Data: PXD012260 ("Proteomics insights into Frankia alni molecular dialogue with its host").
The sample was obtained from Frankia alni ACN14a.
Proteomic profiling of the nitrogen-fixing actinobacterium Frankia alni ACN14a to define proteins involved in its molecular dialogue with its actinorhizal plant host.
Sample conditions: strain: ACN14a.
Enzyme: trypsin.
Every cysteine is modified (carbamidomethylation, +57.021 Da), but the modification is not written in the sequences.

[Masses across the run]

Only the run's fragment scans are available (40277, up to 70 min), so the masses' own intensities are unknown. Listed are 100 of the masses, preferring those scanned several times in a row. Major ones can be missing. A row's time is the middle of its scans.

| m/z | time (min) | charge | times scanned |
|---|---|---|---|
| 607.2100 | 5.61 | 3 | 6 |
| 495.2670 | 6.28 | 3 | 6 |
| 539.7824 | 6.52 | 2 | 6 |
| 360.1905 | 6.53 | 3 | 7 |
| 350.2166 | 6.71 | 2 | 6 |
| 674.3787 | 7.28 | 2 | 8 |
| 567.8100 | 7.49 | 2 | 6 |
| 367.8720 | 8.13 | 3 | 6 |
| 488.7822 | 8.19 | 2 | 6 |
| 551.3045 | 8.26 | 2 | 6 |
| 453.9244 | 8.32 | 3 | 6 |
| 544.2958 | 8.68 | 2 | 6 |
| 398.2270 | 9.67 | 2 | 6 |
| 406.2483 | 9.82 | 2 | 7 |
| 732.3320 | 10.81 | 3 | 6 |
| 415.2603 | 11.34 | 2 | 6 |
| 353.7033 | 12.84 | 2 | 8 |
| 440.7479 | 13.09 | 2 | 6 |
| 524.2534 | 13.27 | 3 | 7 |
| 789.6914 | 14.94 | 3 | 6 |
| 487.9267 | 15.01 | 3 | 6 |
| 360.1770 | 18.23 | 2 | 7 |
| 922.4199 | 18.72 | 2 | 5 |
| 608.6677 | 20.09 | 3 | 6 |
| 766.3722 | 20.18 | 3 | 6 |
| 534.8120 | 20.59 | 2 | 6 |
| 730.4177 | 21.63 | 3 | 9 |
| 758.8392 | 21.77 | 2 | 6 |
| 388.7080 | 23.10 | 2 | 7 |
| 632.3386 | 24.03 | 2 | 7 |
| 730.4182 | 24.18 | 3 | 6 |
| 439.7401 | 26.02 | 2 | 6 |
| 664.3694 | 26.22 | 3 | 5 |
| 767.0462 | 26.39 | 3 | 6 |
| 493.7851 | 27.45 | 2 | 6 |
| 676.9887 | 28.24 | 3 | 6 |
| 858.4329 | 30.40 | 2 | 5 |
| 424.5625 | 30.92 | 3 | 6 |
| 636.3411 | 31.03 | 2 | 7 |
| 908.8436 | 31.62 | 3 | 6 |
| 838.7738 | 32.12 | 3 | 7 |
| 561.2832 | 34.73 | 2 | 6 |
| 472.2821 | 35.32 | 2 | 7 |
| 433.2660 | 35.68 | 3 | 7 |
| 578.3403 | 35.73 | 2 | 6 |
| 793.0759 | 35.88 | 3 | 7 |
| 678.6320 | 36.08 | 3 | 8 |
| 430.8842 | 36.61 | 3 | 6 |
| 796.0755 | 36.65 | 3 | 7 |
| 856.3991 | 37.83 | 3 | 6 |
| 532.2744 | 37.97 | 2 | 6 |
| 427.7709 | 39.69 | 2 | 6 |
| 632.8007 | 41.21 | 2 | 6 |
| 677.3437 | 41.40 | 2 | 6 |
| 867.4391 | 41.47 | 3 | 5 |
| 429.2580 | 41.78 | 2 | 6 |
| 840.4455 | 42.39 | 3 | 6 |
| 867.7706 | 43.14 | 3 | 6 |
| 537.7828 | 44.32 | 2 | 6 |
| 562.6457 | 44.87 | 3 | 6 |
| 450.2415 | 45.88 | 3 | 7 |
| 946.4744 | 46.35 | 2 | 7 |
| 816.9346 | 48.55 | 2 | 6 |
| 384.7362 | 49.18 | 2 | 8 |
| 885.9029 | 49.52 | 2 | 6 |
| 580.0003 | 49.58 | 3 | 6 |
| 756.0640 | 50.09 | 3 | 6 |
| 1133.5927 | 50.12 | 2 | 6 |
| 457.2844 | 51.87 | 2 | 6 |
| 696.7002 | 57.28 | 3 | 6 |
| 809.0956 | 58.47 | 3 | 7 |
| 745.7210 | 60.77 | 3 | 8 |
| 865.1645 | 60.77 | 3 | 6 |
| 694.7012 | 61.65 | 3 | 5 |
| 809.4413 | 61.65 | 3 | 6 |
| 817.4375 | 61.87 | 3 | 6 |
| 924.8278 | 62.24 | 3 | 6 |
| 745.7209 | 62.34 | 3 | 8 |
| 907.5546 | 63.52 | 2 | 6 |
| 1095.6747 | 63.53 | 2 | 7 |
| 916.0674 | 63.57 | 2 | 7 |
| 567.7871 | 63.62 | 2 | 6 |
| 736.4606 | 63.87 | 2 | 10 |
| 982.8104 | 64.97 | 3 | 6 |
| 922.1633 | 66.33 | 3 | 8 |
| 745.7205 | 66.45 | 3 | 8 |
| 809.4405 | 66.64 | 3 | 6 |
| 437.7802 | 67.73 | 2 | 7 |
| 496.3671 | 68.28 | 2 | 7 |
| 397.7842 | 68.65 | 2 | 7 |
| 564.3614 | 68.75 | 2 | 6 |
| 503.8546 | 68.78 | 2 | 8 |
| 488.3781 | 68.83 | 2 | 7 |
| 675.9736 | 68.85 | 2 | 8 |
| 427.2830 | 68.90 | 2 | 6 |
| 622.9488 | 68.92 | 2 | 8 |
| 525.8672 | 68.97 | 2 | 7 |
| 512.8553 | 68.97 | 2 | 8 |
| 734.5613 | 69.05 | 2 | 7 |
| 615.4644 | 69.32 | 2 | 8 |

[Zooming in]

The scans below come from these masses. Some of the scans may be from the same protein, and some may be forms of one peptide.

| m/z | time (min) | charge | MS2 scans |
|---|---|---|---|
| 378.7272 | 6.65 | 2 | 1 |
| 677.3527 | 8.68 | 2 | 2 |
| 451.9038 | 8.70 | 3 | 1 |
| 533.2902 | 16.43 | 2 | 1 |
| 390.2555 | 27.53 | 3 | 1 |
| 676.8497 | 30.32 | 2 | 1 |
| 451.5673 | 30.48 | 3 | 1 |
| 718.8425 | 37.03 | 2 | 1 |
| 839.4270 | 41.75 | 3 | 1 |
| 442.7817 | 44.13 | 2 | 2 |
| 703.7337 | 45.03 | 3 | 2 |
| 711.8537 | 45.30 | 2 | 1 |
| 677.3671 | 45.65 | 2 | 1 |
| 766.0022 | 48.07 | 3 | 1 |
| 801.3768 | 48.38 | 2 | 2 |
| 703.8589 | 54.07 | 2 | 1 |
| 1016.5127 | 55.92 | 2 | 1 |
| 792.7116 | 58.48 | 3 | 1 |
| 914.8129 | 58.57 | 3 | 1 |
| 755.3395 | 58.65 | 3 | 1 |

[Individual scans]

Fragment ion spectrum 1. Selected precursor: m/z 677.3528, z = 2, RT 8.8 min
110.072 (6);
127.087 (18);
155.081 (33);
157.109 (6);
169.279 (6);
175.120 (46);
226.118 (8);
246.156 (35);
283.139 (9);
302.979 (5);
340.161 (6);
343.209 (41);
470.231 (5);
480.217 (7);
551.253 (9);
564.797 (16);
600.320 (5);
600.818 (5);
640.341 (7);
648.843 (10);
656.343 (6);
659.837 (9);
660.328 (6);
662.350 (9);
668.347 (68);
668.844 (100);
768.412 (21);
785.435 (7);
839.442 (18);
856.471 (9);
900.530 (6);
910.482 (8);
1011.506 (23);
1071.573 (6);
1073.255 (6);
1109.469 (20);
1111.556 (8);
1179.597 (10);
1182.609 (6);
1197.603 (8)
Assignment: GPAGGSAAGASARPAR (prob. 0.99)
From: Protein translocase subunit SecA (secA, Q0RR55)
Marked peaks: 127.09 (a2), 155.08 (b2), 157.11 (y1-H2O), 175.12 (y1), 226.12 (b3), 246.16 (y2), 283.14 (b4), 340.16 (b5), 343.21 (y3), 480.22 (b7-H2O), 551.25 (b8-H2O), 564.80 (y13^2), 600.32 (y14^2), 600.82 (y14^2 M+1), 640.34 (y6-NH3), 648.84 (y15^2), 668.35 (p-H2O^2), 668.84 (p-NH3^2), 768.41 (y8-NH3), 785.44 (y8), 839.44 (y9-NH3), 856.47 (y9), 910.48 (y10-NH3), 1011.51 (b13), 1071.57 (y12), 1111.56 (y13-NH3), 1179.60 (b15), 1182.61 (y14-NH3)

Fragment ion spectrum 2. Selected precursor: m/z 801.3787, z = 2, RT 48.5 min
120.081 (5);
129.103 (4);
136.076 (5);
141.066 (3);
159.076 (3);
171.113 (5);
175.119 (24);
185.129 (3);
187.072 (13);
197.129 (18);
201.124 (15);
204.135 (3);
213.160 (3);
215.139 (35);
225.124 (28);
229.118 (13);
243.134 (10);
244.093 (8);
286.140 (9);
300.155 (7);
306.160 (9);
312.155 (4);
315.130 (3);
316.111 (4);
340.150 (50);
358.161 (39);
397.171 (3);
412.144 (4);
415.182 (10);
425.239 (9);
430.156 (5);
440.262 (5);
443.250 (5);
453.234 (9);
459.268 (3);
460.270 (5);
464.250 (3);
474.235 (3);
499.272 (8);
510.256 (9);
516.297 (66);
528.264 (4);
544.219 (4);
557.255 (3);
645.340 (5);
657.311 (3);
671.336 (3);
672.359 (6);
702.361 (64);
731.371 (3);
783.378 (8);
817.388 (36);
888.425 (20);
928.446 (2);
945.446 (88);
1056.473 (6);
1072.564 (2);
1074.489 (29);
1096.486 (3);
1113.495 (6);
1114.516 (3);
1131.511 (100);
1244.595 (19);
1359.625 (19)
Assignment: ELDLGEGADGEPIMR (prob. 0.99)
From: Protein translocase subunit SecA (secA, Q0RR55)
Marked peaks: 159.08 (int. GE-CO), 171.11 (int. LG), 175.12 (y1), 187.07 (int. GE), 201.12 (int. LD-CO), 215.14 (a2), 225.12 (b2-H2O), 229.12 (int. LD), 243.13 (b2), 244.09 (int. GEG), 286.14 (int. DLG), 300.16 (int. LGE), 306.16 (y2), 315.13 (int. GEGA), 340.15 (b3-H2O), 358.16 (b3), 415.18 (int. DLGE), 453.23 (b4-H2O), 499.27 (y4-NH3), 510.26 (b5-H2O), 516.30 (y4), 528.26 (b5), 557.26 (y11-H2O^2), 645.34 (y5), 657.31 (b6), 702.36 (y6), 817.39 (y7), 888.43 (y8), 945.45 (y9), 1056.47 (y10-H2O), 1074.49 (y10), 1113.50 (y11-H2O), 1131.51 (y11), 1244.60 (y12), 1359.63 (y13)

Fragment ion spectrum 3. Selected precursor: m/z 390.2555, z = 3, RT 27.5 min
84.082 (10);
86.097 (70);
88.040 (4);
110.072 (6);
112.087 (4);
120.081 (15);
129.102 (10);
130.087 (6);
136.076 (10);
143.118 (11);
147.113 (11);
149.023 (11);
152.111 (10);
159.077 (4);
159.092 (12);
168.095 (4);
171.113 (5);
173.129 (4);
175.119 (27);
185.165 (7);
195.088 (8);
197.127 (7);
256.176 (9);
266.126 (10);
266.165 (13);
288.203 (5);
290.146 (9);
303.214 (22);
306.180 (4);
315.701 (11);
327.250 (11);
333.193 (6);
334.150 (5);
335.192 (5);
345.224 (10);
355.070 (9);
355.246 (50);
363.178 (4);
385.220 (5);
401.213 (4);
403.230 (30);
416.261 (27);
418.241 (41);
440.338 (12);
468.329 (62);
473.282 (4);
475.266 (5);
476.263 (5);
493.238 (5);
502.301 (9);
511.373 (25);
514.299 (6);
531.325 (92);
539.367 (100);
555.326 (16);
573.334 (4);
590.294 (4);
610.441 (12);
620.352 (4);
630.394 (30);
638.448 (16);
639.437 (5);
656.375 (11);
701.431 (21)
Assignment: RVVLAVLDRK (prob. 0.99)
From: Protein translocase subunit SecA (secA, Q0RR55)
Marked peaks: 84.08 (imm K-NH3), 86.10 (imm L/I), 88.04 (imm D), 112.09 (imm R-NH3), 129.10 (y1-H2O), 130.09 (y1-NH3), 143.12 (int. AV-CO), 147.11 (y1), 152.11 (y2^2), 171.11 (int. AV), 256.18 (b2), 266.17 (y4^2), 303.21 (y2), 315.70 (y5^2), 327.25 (a3), 355.25 (b3), 385.22 (int. LDR), 401.21 (y3-NH3), 418.24 (y3), 440.34 (a4), 468.33 (b4), 511.37 (a5), 514.30 (y4-NH3), 531.33 (y4), 539.37 (b5), 630.39 (y5), 701.43 (y6)
Probable second peptide in the scan: RVLADTVAAVR/3 at m/z 390.90, with 175.12 (y1), 345.22 (y3), 416.26 (y4), 555.33 (b5), 656.38 (b6)

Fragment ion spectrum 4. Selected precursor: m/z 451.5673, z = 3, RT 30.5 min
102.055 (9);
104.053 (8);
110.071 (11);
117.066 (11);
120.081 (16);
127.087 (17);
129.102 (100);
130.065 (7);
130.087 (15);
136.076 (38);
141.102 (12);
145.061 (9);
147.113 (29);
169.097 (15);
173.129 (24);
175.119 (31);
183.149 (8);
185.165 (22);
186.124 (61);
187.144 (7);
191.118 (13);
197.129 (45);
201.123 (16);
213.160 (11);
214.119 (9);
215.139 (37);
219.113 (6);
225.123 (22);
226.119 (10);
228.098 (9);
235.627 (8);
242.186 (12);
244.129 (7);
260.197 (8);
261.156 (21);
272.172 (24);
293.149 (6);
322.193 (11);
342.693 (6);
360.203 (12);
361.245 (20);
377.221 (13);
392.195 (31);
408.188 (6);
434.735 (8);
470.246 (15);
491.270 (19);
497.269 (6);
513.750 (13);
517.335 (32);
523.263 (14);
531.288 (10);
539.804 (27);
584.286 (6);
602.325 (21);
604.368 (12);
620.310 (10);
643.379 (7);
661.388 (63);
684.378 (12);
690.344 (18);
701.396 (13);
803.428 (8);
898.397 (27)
Assignment: NVLKYDEVMNK (prob. 0.99)
From: Protein translocase subunit SecA (secA, Q0RR55)
Marked peaks: 102.06 (imm E), 104.05 (imm M), 129.10 (y1-H2O), 130.09 (y1-NH3), 136.08 (imm Y), 147.11 (y1), 186.12 (a2), 214.12 (b2), 244.13 (y2-NH3), 261.16 (y2), 392.20 (y3), 491.27 (y4), 513.75 (y8^2), 620.31 (y5), 898.40 (y7)
Probable second peptide in the scan: ELGSGVTLK/2 at m/z 452.26, with 260.20 (y2), 361.25 (y3), 517.34 (y5), 604.37 (y6), 661.39 (y7)

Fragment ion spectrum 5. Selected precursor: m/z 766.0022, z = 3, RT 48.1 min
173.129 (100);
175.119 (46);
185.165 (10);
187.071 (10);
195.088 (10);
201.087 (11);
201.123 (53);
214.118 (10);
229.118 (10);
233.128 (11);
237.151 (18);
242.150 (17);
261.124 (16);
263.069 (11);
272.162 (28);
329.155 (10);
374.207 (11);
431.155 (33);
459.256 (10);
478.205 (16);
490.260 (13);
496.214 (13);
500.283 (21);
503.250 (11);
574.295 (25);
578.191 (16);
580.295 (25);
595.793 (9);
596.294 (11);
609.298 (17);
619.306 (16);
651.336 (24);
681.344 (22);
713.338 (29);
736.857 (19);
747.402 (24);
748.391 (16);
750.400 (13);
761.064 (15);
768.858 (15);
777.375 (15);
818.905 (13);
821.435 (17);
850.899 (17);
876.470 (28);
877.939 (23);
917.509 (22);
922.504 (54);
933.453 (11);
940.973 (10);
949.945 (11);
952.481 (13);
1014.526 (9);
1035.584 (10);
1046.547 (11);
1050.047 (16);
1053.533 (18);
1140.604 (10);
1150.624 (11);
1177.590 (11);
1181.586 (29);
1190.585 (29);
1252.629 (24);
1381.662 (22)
Assignment: EGFDM(ox)FQTM(ox)MEGIKEESVR (prob. 0.95)
From: Protein translocase subunit SecA (secA, Q0RR55)
Marked peaks: 175.12 (y1), 187.07 (b2), 374.21 (y6^2), 431.16 (b4-H2O), 459.26 (y8^2), 490.26 (y4), 578.19 (b5-H2O), 580.30 (y10-H2O^2), 619.31 (y5), 681.34 (y12-CH4SO^2), 713.34 (y12^2), 747.40 (y6), 768.86 (y13-NH3^2), 777.38 (y13^2), 818.91 (y14-CH4SO^2), 850.90 (y14^2), 917.51 (y8), 1046.55 (y9), 1177.59 (y10)
Probable second peptide in the scan: TVAAAEPYLEAGATMAVAGPNHR/3 at m/z 766.38, with 201.12 (b2), 272.16 (b3), 651.34 (y6), 750.40 (y7), 821.44 (y8), 952.48 (y9), 1053.53 (y10), 1181.59 (y12), 1252.63 (y13), 1381.66 (y14)

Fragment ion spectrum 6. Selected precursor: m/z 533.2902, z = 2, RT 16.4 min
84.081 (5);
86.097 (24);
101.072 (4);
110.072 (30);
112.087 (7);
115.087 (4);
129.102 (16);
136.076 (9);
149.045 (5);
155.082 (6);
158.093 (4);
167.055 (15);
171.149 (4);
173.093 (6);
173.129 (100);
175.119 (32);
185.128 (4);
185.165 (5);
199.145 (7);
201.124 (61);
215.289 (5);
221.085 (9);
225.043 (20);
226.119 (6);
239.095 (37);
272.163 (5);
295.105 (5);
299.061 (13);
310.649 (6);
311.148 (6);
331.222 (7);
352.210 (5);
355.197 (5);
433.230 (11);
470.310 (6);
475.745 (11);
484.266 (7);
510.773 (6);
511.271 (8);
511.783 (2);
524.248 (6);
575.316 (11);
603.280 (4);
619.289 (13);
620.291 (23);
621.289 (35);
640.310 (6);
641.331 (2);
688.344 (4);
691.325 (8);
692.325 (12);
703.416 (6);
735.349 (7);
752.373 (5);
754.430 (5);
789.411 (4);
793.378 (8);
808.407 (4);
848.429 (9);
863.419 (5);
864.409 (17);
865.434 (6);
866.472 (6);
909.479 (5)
Assignment: TVIYEERR (prob. 0.98)
From: Protein translocase subunit SecA (secA, Q0RR55)
Marked peaks: 86.10 (imm L/I), 112.09 (imm R-NH3), 136.08 (imm Y), 158.09 (y1-NH3), 173.13 (a2), 175.12 (y1), 201.12 (b2), 331.22 (y2), 433.23 (y6^2), 735.35 (b6), 752.37 (y5), 848.43 (y6-NH3)

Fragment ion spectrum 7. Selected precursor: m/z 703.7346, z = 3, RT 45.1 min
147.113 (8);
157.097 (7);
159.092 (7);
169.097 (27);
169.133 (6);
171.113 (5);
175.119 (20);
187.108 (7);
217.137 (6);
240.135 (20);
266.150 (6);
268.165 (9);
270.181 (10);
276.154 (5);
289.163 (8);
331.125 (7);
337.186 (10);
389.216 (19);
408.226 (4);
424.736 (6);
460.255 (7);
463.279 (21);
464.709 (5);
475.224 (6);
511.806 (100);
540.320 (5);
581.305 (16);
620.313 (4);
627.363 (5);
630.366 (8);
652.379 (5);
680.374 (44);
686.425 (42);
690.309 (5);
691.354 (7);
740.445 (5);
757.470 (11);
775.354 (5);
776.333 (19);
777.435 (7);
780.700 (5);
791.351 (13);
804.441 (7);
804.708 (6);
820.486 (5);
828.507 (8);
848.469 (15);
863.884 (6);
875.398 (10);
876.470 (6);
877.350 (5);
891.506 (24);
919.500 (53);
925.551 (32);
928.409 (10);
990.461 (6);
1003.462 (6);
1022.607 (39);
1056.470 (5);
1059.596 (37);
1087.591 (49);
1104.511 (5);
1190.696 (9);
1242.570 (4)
Assignment: RTPPEVPAAPAPPAAPPVFVK (prob. 0.99)
From: Protein translocase subunit SecA (secA, Q0RR55)
Marked peaks: 147.11 (y1), 169.10 (int. PA), 240.14 (int. PAA), 266.15 (int. PAP), 268.17 (int. VPA), 337.19 (int. PAAP), 389.22 (b7^2), 408.23 (int. PAAPA), 424.74 (b8^2), 460.26 (b9^2), 463.28 (y9^2), 511.81 (y10^2), 540.32 (int. PPVFV), 581.31 (b5), 652.38 (a6), 680.37 (b6), 686.43 (y6), 757.47 (y7), 777.44 (b7), 828.51 (y8), 848.47 (b8), 891.51 (a9), 919.50 (b9), 925.55 (y9), 1022.61 (y10), 1059.60 (a11), 1087.59 (b11), 1190.70 (y12)

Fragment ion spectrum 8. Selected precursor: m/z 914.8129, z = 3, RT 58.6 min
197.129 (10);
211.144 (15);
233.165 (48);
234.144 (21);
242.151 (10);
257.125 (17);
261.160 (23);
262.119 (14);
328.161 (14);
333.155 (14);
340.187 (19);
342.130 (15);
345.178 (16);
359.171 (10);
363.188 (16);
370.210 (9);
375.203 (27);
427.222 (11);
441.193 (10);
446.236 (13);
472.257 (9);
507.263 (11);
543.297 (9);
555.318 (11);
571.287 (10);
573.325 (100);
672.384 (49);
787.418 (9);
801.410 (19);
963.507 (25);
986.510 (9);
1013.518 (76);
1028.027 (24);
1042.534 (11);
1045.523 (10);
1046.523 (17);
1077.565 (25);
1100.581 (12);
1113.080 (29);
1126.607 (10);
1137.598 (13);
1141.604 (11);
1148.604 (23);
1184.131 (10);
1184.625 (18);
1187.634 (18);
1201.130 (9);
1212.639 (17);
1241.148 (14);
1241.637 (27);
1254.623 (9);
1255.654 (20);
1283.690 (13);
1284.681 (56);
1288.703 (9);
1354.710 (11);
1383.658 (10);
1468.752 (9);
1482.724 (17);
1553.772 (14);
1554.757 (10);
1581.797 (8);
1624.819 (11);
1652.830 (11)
Assignment: LFNAAAVEGIMDRLNIPEDVPIESK via the M+1 peak (prob. 0.99)
From: Protein translocase subunit SecA (secA, Q0RR55)
Marked peaks: 197.13 (int. VP), 211.14 (int. IP), 233.17 (a2), 234.14 (y2), 242.15 (int. AAV), 257.13 (int. NAA), 261.16 (b2), 262.12 (int. FN), 328.16 (int. NAAA), 333.16 (int. FNA), 340.19 (int. IPE), 342.13 (int. PED), 345.18 (y3-H2O), 363.19 (y3), 375.20 (b3), 427.22 (int. PIES), 446.24 (b4), 507.26 (y9^2), 555.32 (y5-H2O), 571.29 (b6-NH3), 573.33 (y5), 672.38 (y6), 787.42 (y7), 963.51 (y17^2), 1013.52 (y9), 1028.03 (y18^2), 1077.57 (y19^2), 1113.08 (y20^2), 1126.61 (y10), 1148.60 (y21^2), 1184.13 (y22^2), 1184.63 (y22^2 M+1), 1241.15 (y23^2), 1254.62 (b23^2)

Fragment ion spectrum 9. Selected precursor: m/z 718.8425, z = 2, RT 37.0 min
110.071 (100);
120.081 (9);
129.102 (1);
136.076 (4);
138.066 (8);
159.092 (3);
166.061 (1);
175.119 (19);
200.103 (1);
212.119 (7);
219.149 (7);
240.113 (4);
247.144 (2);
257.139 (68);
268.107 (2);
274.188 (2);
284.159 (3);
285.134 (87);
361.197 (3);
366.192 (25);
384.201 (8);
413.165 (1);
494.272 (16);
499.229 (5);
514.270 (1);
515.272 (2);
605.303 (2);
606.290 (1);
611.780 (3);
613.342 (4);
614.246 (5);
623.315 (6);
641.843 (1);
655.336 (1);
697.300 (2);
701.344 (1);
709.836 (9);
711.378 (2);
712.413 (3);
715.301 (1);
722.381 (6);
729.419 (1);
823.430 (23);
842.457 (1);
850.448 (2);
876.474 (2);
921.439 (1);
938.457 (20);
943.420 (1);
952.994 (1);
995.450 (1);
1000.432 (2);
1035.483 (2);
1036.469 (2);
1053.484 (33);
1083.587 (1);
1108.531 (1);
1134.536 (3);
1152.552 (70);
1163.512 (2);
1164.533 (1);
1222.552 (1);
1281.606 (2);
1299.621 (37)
Assignment: HFVDDTVEGYVR (prob. 0.99)
From: Protein translocase subunit SecA (secA, Q0RR55)
Marked peaks: 110.07 (imm H), 120.08 (imm F), 136.08 (imm Y), 175.12 (y1), 219.15 (int. FV-CO), 247.14 (int. FV), 257.14 (a2), 274.19 (y2), 285.13 (b2), 366.19 (b3-H2O), 384.20 (b3), 494.27 (y4), 499.23 (b4), 605.30 (y5-H2O), 606.29 (y5-NH3), 623.32 (y5), 697.30 (b6-H2O), 709.84 (p-H2O^2), 715.30 (b6), 722.38 (y6), 823.43 (y7), 921.44 (y8-NH3), 938.46 (y8), 943.42 (b8), 1000.43 (b9), 1035.48 (y9-H2O), 1053.48 (y9), 1134.54 (y10-H2O), 1152.55 (y10), 1281.61 (y11-H2O), 1299.62 (y11)

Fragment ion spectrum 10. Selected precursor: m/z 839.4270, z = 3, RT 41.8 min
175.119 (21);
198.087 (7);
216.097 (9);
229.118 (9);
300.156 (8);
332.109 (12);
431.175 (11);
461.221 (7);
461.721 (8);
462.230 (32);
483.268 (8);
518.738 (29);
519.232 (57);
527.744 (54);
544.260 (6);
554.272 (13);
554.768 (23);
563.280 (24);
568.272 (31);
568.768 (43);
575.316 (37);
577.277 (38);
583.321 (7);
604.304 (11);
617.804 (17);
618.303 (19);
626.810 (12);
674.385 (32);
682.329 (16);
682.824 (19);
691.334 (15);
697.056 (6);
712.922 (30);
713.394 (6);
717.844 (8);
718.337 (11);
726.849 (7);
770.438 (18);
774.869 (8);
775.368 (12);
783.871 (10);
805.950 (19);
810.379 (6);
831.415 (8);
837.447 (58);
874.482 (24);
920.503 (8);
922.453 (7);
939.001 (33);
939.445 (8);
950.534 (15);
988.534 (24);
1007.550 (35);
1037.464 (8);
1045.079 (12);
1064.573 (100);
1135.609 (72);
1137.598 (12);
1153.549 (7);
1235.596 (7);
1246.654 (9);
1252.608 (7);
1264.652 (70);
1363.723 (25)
Assignment: QSVKTEHEDVVEAGGLYVLGTER (prob. 0.99)
From: Protein translocase subunit SecA (secA, Q0RR55)
Marked peaks: 175.12 (y1), 198.09 (b2-H2O), 216.10 (b2), 229.12 (int. VE), 300.16 (int. VEA), 461.22 (b8-H2O^2), 461.72 (b8-NH3^2), 462.23 (y4), 518.74 (b9-H2O^2), 519.23 (b9-NH3^2), 527.74 (b9^2), 568.27 (b10-H2O^2), 568.77 (b10-NH3^2), 575.32 (y5), 577.28 (b10^2), 617.80 (b11-H2O^2), 618.30 (b11-NH3^2), 626.81 (b11^2), 674.39 (y6), 682.33 (b12-H2O^2), 682.82 (b12-NH3^2), 691.33 (b12^2), 717.84 (b13-H2O^2), 718.34 (b13-NH3^2), 726.85 (b13^2), 774.87 (b15-H2O^2), 775.37 (b15-NH3^2), 783.87 (b15^2), 831.42 (b16-H2O^2), 837.45 (y7), 922.45 (y17^2), 939.45 (b8), 950.53 (y8), 1007.55 (y9), 1037.46 (b9-NH3), 1064.57 (y10), 1135.61 (y11), 1153.55 (b10), 1235.60 (b11-NH3), 1246.65 (y12-H2O), 1252.61 (b11), 1264.65 (y12), 1363.72 (y13)

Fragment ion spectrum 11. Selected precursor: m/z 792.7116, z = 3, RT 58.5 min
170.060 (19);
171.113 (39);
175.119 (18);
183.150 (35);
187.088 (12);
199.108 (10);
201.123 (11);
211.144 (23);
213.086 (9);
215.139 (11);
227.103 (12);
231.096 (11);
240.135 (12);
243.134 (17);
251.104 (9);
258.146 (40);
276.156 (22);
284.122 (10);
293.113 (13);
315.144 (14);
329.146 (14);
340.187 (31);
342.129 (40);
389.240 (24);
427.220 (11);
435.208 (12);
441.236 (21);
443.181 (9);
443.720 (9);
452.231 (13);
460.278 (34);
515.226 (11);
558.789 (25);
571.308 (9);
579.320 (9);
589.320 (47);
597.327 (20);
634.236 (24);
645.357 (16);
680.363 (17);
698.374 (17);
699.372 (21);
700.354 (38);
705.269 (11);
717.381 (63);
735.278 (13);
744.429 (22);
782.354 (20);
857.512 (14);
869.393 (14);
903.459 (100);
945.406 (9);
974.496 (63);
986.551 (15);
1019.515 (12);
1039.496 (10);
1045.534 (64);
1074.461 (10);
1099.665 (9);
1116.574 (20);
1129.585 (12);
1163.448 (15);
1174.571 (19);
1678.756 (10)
Assignment: GLSPIETPEDYEAAWQEALEK (prob. 0.99)
From: Protein translocase subunit SecA (secA, Q0RR55)
Marked peaks: 171.11 (b2), 183.15 (int. PI-CO), 199.11 (int. TP), 201.12 (int. LS), 211.14 (int. PI), 213.09 (int. ET-H2O), 215.14 (int. IE-CO), 227.10 (int. PE), 231.10 (int. ET), 240.14 (b3-H2O), 243.13 (int. IE), 258.15 (b3), 276.16 (y2), 293.11 (int. YE), 315.14 (int. WQ), 329.15 (int. QEA), 340.19 (int. PIE), 342.13 (int. PED), 389.24 (y3), 427.22 (int. SPIE), 441.24 (int. PIET), 443.18 (int. TPED), 443.72 (y7-NH3^2), 452.23 (y7^2), 460.28 (y4), 515.23 (int. AWQE), 571.31 (y5-H2O), 579.32 (b6-H2O), 589.32 (y5), 597.33 (b6), 634.24 (int. PEDYE), 680.36 (b7-H2O), 698.37 (b7), 699.37 (y6-H2O), 700.35 (y6-NH3), 717.38 (y6), 782.35 (y13-H2O^2), 903.46 (y7), 974.50 (y8), 1039.50 (b10), 1045.53 (y9), 1174.57 (y10), 1678.76 (y14)

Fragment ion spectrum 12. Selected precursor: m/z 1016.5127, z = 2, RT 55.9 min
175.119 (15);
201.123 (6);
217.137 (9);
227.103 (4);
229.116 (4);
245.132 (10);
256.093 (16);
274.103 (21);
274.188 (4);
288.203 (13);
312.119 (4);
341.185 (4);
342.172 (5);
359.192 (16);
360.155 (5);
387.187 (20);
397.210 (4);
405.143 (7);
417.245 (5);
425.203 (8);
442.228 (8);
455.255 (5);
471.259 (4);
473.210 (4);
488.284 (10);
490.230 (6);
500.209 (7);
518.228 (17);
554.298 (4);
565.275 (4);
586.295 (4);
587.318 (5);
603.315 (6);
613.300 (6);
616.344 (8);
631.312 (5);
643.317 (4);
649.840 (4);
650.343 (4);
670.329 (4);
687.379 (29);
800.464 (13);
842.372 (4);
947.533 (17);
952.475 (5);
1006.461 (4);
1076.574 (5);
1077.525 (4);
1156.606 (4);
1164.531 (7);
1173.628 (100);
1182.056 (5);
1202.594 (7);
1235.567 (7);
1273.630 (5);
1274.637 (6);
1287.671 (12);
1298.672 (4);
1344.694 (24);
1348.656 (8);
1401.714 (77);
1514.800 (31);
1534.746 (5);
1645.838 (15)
Assignment: GTDIMLGGNPEFIAQAELR (prob. 0.99)
From: Protein translocase subunit SecA (secA, Q0RR55)
Marked peaks: 175.12 (y1), 201.12 (int. DI-CO), 217.14 (int. IM-CO), 227.10 (int. PE), 229.12 (int. DI), 245.13 (int. IM), 256.09 (b3-H2O), 274.10 (b3), 288.20 (y2), 359.19 (a4), 387.19 (b4), 417.25 (y3), 442.23 (int. QAEL), 471.26 (y4-NH3), 488.28 (y4), 490.23 (a5), 518.23 (b5), 587.32 (y10^2), 603.32 (a6), 613.30 (b6-H2O), 616.34 (y5), 631.31 (b6), 670.33 (b7-H2O), 687.38 (y6), 800.46 (y7), 842.37 (b9-NH3), 947.53 (y8), 1076.57 (y9), 1156.61 (y10-NH3), 1173.63 (y10), 1287.67 (y11), 1344.69 (y12), 1401.71 (y13), 1514.80 (y14), 1645.84 (y15)

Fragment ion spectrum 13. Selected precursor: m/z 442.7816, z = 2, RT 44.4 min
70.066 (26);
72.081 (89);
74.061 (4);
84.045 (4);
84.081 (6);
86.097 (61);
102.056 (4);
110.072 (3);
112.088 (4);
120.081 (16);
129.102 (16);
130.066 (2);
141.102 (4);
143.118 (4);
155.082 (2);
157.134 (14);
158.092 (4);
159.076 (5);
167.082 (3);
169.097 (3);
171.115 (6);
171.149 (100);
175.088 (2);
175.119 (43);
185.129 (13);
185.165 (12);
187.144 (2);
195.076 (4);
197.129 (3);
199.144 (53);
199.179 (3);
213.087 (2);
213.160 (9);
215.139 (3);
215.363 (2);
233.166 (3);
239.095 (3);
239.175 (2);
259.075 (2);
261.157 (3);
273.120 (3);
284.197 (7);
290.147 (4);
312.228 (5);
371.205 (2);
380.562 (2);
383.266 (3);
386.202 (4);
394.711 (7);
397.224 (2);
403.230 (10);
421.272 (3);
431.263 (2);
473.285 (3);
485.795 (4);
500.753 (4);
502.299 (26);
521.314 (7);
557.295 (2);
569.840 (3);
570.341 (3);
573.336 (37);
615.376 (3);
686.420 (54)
Assignment: VVLAVLDR (prob. 0.99)
From: Protein translocase subunit SecA (secA, Q0RR55)
Marked peaks: 72.08 (imm V), 86.10 (imm L/I), 112.09 (imm R-NH3), 143.12 (int. AV-CO), 157.13 (int. LA-CO), 158.09 (y1-NH3), 171.12 (int. AV), 171.15 (a2), 175.12 (y1), 185.13 (int. LA), 185.17 (int. VL-CO), 199.14 (b2), 213.16 (int. VL), 273.12 (y2-NH3), 284.20 (int. VLA), 290.15 (y2), 312.23 (b3), 383.27 (b4), 386.20 (y3-NH3), 403.23 (y3), 502.30 (y4), 573.34 (y5), 686.42 (y6)

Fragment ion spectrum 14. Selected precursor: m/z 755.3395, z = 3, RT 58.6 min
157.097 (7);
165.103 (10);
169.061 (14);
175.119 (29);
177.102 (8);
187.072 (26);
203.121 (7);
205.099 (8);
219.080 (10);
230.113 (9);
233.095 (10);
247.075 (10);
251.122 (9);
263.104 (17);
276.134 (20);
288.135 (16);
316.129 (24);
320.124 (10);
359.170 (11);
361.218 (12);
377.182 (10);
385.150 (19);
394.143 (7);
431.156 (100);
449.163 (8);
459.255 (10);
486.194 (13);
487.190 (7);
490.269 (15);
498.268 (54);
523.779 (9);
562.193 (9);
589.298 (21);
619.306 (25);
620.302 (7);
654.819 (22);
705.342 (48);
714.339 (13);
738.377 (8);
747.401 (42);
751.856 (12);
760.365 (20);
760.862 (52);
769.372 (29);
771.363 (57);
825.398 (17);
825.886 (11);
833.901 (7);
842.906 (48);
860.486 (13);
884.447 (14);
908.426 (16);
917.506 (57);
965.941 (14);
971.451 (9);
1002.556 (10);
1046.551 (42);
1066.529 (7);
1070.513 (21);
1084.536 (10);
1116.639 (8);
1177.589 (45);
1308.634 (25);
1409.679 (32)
Against scan 5, the neutral mass is about 31.99 Da lighter. Recurring here: scan 5's b2, y1, y5, y6, y8, y8^2, y9 and y10.
Assignment: EGFDMFQTMMEGIKEESVR (prob. 0.99)
From: Protein translocase subunit SecA (secA, Q0RR55)
Marked peaks: 169.06 (b2-H2O), 175.12 (y1), 177.10 (int. GF-CO), 187.07 (b2), 205.10 (int. GF), 219.08 (int. DM-CO), 230.11 (int. QT), 233.10 (int. TM), 247.08 (int. DM), 263.10 (int. FD), 276.13 (int. FQ), 316.13 (b3-H2O), 320.12 (int. GFD), 359.17 (int. FQT-H2O), 361.22 (y3), 377.18 (int. FQT), 394.14 (int. FDM), 431.16 (b4-H2O), 449.16 (b4), 459.26 (y8^2), 523.78 (y9^2), 562.19 (b5-H2O), 589.30 (y10^2), 619.31 (y5), 654.82 (y11^2), 705.34 (y12^2), 747.40 (y6), 760.37 (y13-H2O^2), 760.86 (y13-NH3^2), 769.37 (y13^2), 833.90 (y14-H2O^2), 842.91 (y14^2), 860.49 (y7), 908.43 (y15^2), 917.51 (y8), 965.94 (y16^2), 1046.55 (y9), 1177.59 (y10), 1308.63 (y11), 1409.68 (y12)

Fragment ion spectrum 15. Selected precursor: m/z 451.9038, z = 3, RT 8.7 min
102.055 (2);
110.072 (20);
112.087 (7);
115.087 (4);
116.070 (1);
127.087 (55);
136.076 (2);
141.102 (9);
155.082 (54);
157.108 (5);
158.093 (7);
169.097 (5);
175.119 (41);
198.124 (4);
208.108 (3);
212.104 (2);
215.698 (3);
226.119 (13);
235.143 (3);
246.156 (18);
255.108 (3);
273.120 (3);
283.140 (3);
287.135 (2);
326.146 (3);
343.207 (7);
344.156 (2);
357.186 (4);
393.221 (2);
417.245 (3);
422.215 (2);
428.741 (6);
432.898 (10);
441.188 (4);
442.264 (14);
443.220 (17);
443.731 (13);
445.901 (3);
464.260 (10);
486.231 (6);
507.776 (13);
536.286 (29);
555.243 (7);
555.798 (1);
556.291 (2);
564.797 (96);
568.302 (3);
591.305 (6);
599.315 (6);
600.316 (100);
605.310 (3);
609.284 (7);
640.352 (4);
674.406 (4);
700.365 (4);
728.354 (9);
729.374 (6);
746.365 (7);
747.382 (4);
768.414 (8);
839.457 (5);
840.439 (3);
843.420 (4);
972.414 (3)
Same neutral mass as scan 1, at another charge and at about the same time. Recurring here: scan 1's b2, b3, b4, y1, y2, y3, y13^2 and y14^2.
Assignment: GPAGGSAAGASARPAR (prob. 0.99)
From: Protein translocase subunit SecA (secA, Q0RR55)
Marked peaks: 112.09 (imm R-NH3), 127.09 (a2), 141.10 (int. PA-CO), 155.08 (b2), 157.11 (y1-H2O), 158.09 (y1-NH3), 169.10 (int. PA), 175.12 (y1), 198.12 (a3), 208.11 (b3-H2O), 226.12 (b3), 246.16 (y2), 273.12 (int. AGGS), 283.14 (b4), 287.14 (int. GSAA), 343.21 (y3), 393.22 (y8^2), 428.74 (y9^2), 432.90 (y15^3), 445.90 (p-H2O^3), 464.26 (y10^2), 507.78 (y11^2), 536.29 (y12^2), 564.80 (y13^2), 591.31 (y14-H2O^2), 600.32 (y14^2), 640.35 (y6-NH3), 768.41 (y8-NH3)

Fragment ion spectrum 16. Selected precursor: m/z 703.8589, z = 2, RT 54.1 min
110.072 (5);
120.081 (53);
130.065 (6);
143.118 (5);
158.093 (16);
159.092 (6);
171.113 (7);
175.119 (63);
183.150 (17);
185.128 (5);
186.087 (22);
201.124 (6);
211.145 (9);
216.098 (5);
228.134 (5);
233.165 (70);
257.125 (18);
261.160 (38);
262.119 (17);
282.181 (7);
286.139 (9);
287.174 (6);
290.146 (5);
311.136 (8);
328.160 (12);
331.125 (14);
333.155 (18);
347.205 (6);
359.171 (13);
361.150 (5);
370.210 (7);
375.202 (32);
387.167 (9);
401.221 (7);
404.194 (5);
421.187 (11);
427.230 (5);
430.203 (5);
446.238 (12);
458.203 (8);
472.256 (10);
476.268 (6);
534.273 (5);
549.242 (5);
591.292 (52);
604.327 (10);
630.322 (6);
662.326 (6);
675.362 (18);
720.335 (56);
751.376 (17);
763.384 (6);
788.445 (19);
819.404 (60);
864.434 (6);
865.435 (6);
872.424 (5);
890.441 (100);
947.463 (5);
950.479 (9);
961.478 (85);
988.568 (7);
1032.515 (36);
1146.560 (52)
Assignment: LFNAAAVEGIMDR (prob. 0.99)
From: Protein translocase subunit SecA (secA, Q0RR55)
Marked peaks: 120.08 (imm F), 143.12 (int. AV-CO), 158.09 (y1-NH3), 171.11 (int. AV), 175.12 (y1), 186.09 (int. NA), 233.17 (a2), 257.13 (int. NAA), 261.16 (b2), 262.12 (int. FN), 286.14 (int. VEG), 290.15 (y2), 328.16 (int. NAAA), 333.16 (int. FNA), 347.21 (a3), 375.20 (b3), 404.19 (int. FNAA), 421.19 (y3), 446.24 (b4), 534.27 (y4), 591.29 (y5), 720.34 (y6), 819.40 (y7), 872.42 (y8-H2O), 890.44 (y8), 961.48 (y9), 1032.52 (y10), 1146.56 (y11)

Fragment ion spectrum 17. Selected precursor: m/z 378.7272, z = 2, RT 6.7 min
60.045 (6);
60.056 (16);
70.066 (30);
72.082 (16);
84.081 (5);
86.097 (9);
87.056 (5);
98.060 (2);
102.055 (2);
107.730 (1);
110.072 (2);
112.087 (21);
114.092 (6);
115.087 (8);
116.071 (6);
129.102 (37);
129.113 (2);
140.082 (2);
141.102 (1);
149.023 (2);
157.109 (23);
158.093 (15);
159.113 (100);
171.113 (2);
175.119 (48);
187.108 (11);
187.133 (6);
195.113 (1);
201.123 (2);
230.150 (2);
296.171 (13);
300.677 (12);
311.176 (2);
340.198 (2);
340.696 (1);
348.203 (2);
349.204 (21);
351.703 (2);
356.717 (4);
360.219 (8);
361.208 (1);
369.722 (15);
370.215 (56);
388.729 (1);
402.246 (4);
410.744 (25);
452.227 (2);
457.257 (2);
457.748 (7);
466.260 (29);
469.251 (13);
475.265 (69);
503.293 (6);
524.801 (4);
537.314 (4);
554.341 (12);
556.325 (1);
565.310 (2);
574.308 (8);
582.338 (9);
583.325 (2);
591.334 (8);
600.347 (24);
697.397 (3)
Assignment: RPTGGLR (prob. 0.99)
From: Protein translocase subunit SecA (secA, Q0RR55)
Marked peaks: 70.07 (imm P), 86.10 (imm L/I), 112.09 (imm R-NH3), 129.11 (a1), 157.11 (y1-H2O), 158.09 (y1-NH3), 175.12 (y1), 300.68 (y6^2), 369.72 (p-H2O^2), 370.22 (p-NH3^2), 402.25 (y4), 452.23 (b5-NH3), 469.25 (b5), 503.29 (y5), 554.34 (a6), 565.31 (b6-NH3), 582.34 (b6), 583.33 (y6-NH3), 600.35 (y6)

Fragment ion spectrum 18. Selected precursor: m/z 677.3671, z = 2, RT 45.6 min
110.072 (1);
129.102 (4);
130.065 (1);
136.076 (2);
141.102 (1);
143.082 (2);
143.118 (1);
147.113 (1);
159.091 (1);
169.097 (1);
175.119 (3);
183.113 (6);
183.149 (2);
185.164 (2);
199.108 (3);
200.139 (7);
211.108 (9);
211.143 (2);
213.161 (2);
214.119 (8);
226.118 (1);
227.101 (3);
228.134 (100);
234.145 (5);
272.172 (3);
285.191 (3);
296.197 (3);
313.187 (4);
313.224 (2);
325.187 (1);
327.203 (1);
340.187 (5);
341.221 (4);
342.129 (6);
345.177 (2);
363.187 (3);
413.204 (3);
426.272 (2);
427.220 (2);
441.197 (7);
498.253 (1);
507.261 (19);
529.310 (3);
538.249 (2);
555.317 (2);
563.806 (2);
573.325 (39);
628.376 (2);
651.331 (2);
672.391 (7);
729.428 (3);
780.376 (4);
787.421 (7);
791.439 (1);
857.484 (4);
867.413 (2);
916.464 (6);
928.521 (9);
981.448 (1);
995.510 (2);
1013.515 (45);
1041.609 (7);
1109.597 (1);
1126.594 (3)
Assignment: LNIPEDVPIESK (prob. 0.99)
From: Protein translocase subunit SecA (secA, Q0RR55)
Marked peaks: 129.10 (y1-H2O), 147.11 (y1), 183.15 (int. IP-CO), 199.11 (int. PE-CO), 200.14 (a2), 211.11 (b2-NH3), 211.14 (int. IP), 227.10 (int. PE), 228.13 (b2), 234.15 (y2), 313.22 (a3), 325.19 (int. NIP), 340.19 (int. IPE), 341.22 (b3), 342.13 (int. PED), 345.18 (y3-H2O), 363.19 (y3), 427.22 (int. PIES), 441.20 (int. PEDV), 498.25 (y9-H2O^2), 507.26 (y9^2), 538.25 (int. PEDVP), 555.32 (y5-H2O), 563.81 (y10^2), 573.33 (y5), 651.33 (int. PEDVPI), 672.39 (y6), 787.42 (y7), 916.46 (y8), 995.51 (y9-H2O), 1013.52 (y9), 1126.59 (y10)

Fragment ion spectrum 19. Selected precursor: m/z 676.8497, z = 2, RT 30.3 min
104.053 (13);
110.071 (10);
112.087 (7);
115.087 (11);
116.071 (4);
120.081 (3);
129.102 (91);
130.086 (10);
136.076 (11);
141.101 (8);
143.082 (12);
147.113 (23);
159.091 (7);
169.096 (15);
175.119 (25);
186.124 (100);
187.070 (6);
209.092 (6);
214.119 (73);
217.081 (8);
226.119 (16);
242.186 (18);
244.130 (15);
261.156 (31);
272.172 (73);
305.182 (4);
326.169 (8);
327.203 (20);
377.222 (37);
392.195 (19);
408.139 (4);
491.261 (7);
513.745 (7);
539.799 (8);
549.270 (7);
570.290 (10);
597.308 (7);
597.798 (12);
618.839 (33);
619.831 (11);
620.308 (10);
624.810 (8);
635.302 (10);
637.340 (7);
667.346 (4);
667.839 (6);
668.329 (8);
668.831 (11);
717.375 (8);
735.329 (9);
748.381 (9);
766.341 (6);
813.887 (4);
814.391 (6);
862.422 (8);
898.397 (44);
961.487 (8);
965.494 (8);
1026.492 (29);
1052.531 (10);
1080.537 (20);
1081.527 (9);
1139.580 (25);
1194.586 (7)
The same neutral mass as scan 4, at another charge and at about the same time. Shared peaks include scan 4's b2, y1, y2, y3, y4, y5, y7 and y8^2.
Assignment: NVLKYDEVMNK (prob. 0.99)
From: Protein translocase subunit SecA (secA, Q0RR55)
Marked peaks: 104.05 (imm M), 129.10 (y1-H2O), 130.09 (y1-NH3), 136.08 (imm Y), 147.11 (y1), 186.12 (a2), 214.12 (b2), 242.19 (int. LK), 244.13 (y2-NH3), 261.16 (y2), 327.20 (b3), 392.20 (y3), 408.14 (int. YDE), 491.26 (y4), 513.75 (y8^2), 570.29 (y9^2), 619.83 (y10^2), 620.31 (y5), 667.84 (p-H2O^2), 668.33 (p-NH3^2), 668.83 (p-NH3^2 M+1), 735.33 (y6), 862.42 (b7), 898.40 (y7), 961.49 (b8), 1026.49 (y8), 1139.58 (y9)

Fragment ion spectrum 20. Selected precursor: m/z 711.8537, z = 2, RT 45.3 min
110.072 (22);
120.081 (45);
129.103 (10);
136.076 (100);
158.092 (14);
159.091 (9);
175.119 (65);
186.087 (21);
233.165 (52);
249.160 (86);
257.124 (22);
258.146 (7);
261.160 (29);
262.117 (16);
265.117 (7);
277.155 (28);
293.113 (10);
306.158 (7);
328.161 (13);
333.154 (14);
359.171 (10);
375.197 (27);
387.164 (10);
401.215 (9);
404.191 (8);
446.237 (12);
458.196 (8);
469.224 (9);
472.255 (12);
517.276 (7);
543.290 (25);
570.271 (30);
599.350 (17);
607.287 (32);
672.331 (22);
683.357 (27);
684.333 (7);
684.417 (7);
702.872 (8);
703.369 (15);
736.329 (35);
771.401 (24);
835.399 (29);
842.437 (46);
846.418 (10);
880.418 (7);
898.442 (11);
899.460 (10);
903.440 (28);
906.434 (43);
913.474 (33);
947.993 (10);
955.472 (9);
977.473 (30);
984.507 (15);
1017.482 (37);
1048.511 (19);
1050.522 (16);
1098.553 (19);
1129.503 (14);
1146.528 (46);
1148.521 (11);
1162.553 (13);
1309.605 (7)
Relative to scan 16, this peptide measures about 15.99 Da heavier. Recurring here: that scan's b2, b4 and y1. Moved by the same mass: scan 16's y5 to 607.29, y6 to 736.33, y7 to 835.40, y8 to 906.43, y9 to 977.47.
Assignment: LFNAAAVEGIM(ox)DR (prob. 0.99)
From: Protein translocase subunit SecA (secA, Q0RR55)
Marked peaks: 120.08 (imm F), 158.09 (y1-NH3), 175.12 (y1), 233.17 (a2), 257.12 (int. NAA), 261.16 (b2), 328.16 (int. NAAA), 333.15 (int. FNA), 404.19 (int. FNAA), 446.24 (b4), 517.28 (b5), 543.29 (y5-CH4SO), 607.29 (y5), 672.33 (y6-CH4SO), 736.33 (y6), 771.40 (y7-CH4SO), 835.40 (y7), 842.44 (y8-CH4SO), 906.43 (y8), 913.47 (y9-CH4SO), 977.47 (y9), 984.51 (y10-CH4SO), 1048.51 (y10), 1098.55 (y11-CH4SO), 1162.55 (y11)
Probable second peptide in the scan: LYENGYITYMR/2 at m/z 711.84, with 277.16 (b2), 306.16 (y2), 469.22 (y3), 570.27 (y4), 683.36 (y5), 846.42 (y6), 903.44 (y7), 1017.48 (y8), 1146.53 (y9)

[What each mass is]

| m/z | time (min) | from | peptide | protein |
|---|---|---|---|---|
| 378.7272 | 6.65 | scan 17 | RPTGGLR | secA |
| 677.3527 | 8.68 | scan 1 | GPAGGSAAGASARPAR | secA |
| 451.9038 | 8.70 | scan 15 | GPAGGSAAGASARPAR | secA |
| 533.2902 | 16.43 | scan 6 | TVIYEERR | secA |
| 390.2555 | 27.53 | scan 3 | RVVLAVLDRK | secA |
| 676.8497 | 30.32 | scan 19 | NVLKYDEVMNK | secA |
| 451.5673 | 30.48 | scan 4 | NVLKYDEVMNK | secA |
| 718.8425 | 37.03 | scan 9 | HFVDDTVEGYVR | secA |
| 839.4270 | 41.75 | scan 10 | QSVKTEHEDVVEAGGLYVLGTER | secA |
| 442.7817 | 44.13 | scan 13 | VVLAVLDR | secA |
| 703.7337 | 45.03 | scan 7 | RTPPEVPAAPAPPAAPPVFVK | secA |
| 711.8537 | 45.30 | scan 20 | LFNAAAVEGIM(ox)DR | secA |
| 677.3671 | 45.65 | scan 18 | LNIPEDVPIESK | secA |
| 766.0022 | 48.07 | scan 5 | EGFDM(ox)FQTM(ox)MEGIKEESVR | secA |
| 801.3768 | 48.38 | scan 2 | ELDLGEGADGEPIMR | secA |
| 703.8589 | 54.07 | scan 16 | LFNAAAVEGIMDR | secA |
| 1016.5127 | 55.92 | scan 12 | GTDIMLGGNPEFIAQAELR | secA |
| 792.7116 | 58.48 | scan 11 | GLSPIETPEDYEAAWQEALEK | secA |
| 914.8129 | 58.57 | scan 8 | LFNAAAVEGIMDRLNIPEDVPIESK via the M+1 peak | secA |
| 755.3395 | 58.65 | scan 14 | EGFDMFQTMMEGIKEESVR | secA |

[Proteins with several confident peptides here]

- Scans 1, 2, 3, 4, 5, 6, 7, 8, 9, 10, 11, 12, 13, 14, 15, 16, 17, 18, 19 and 20: 16 peptides of Protein translocase subunit SecA (secA, Q0RR55). These scans cover residues 490-508, 511-531, 534-556, 592-616, 639-649, 652-659, 673-684, 744-758, 763-772, 804-822, 879-899, 905-911 and 945-960 of its 987 residues.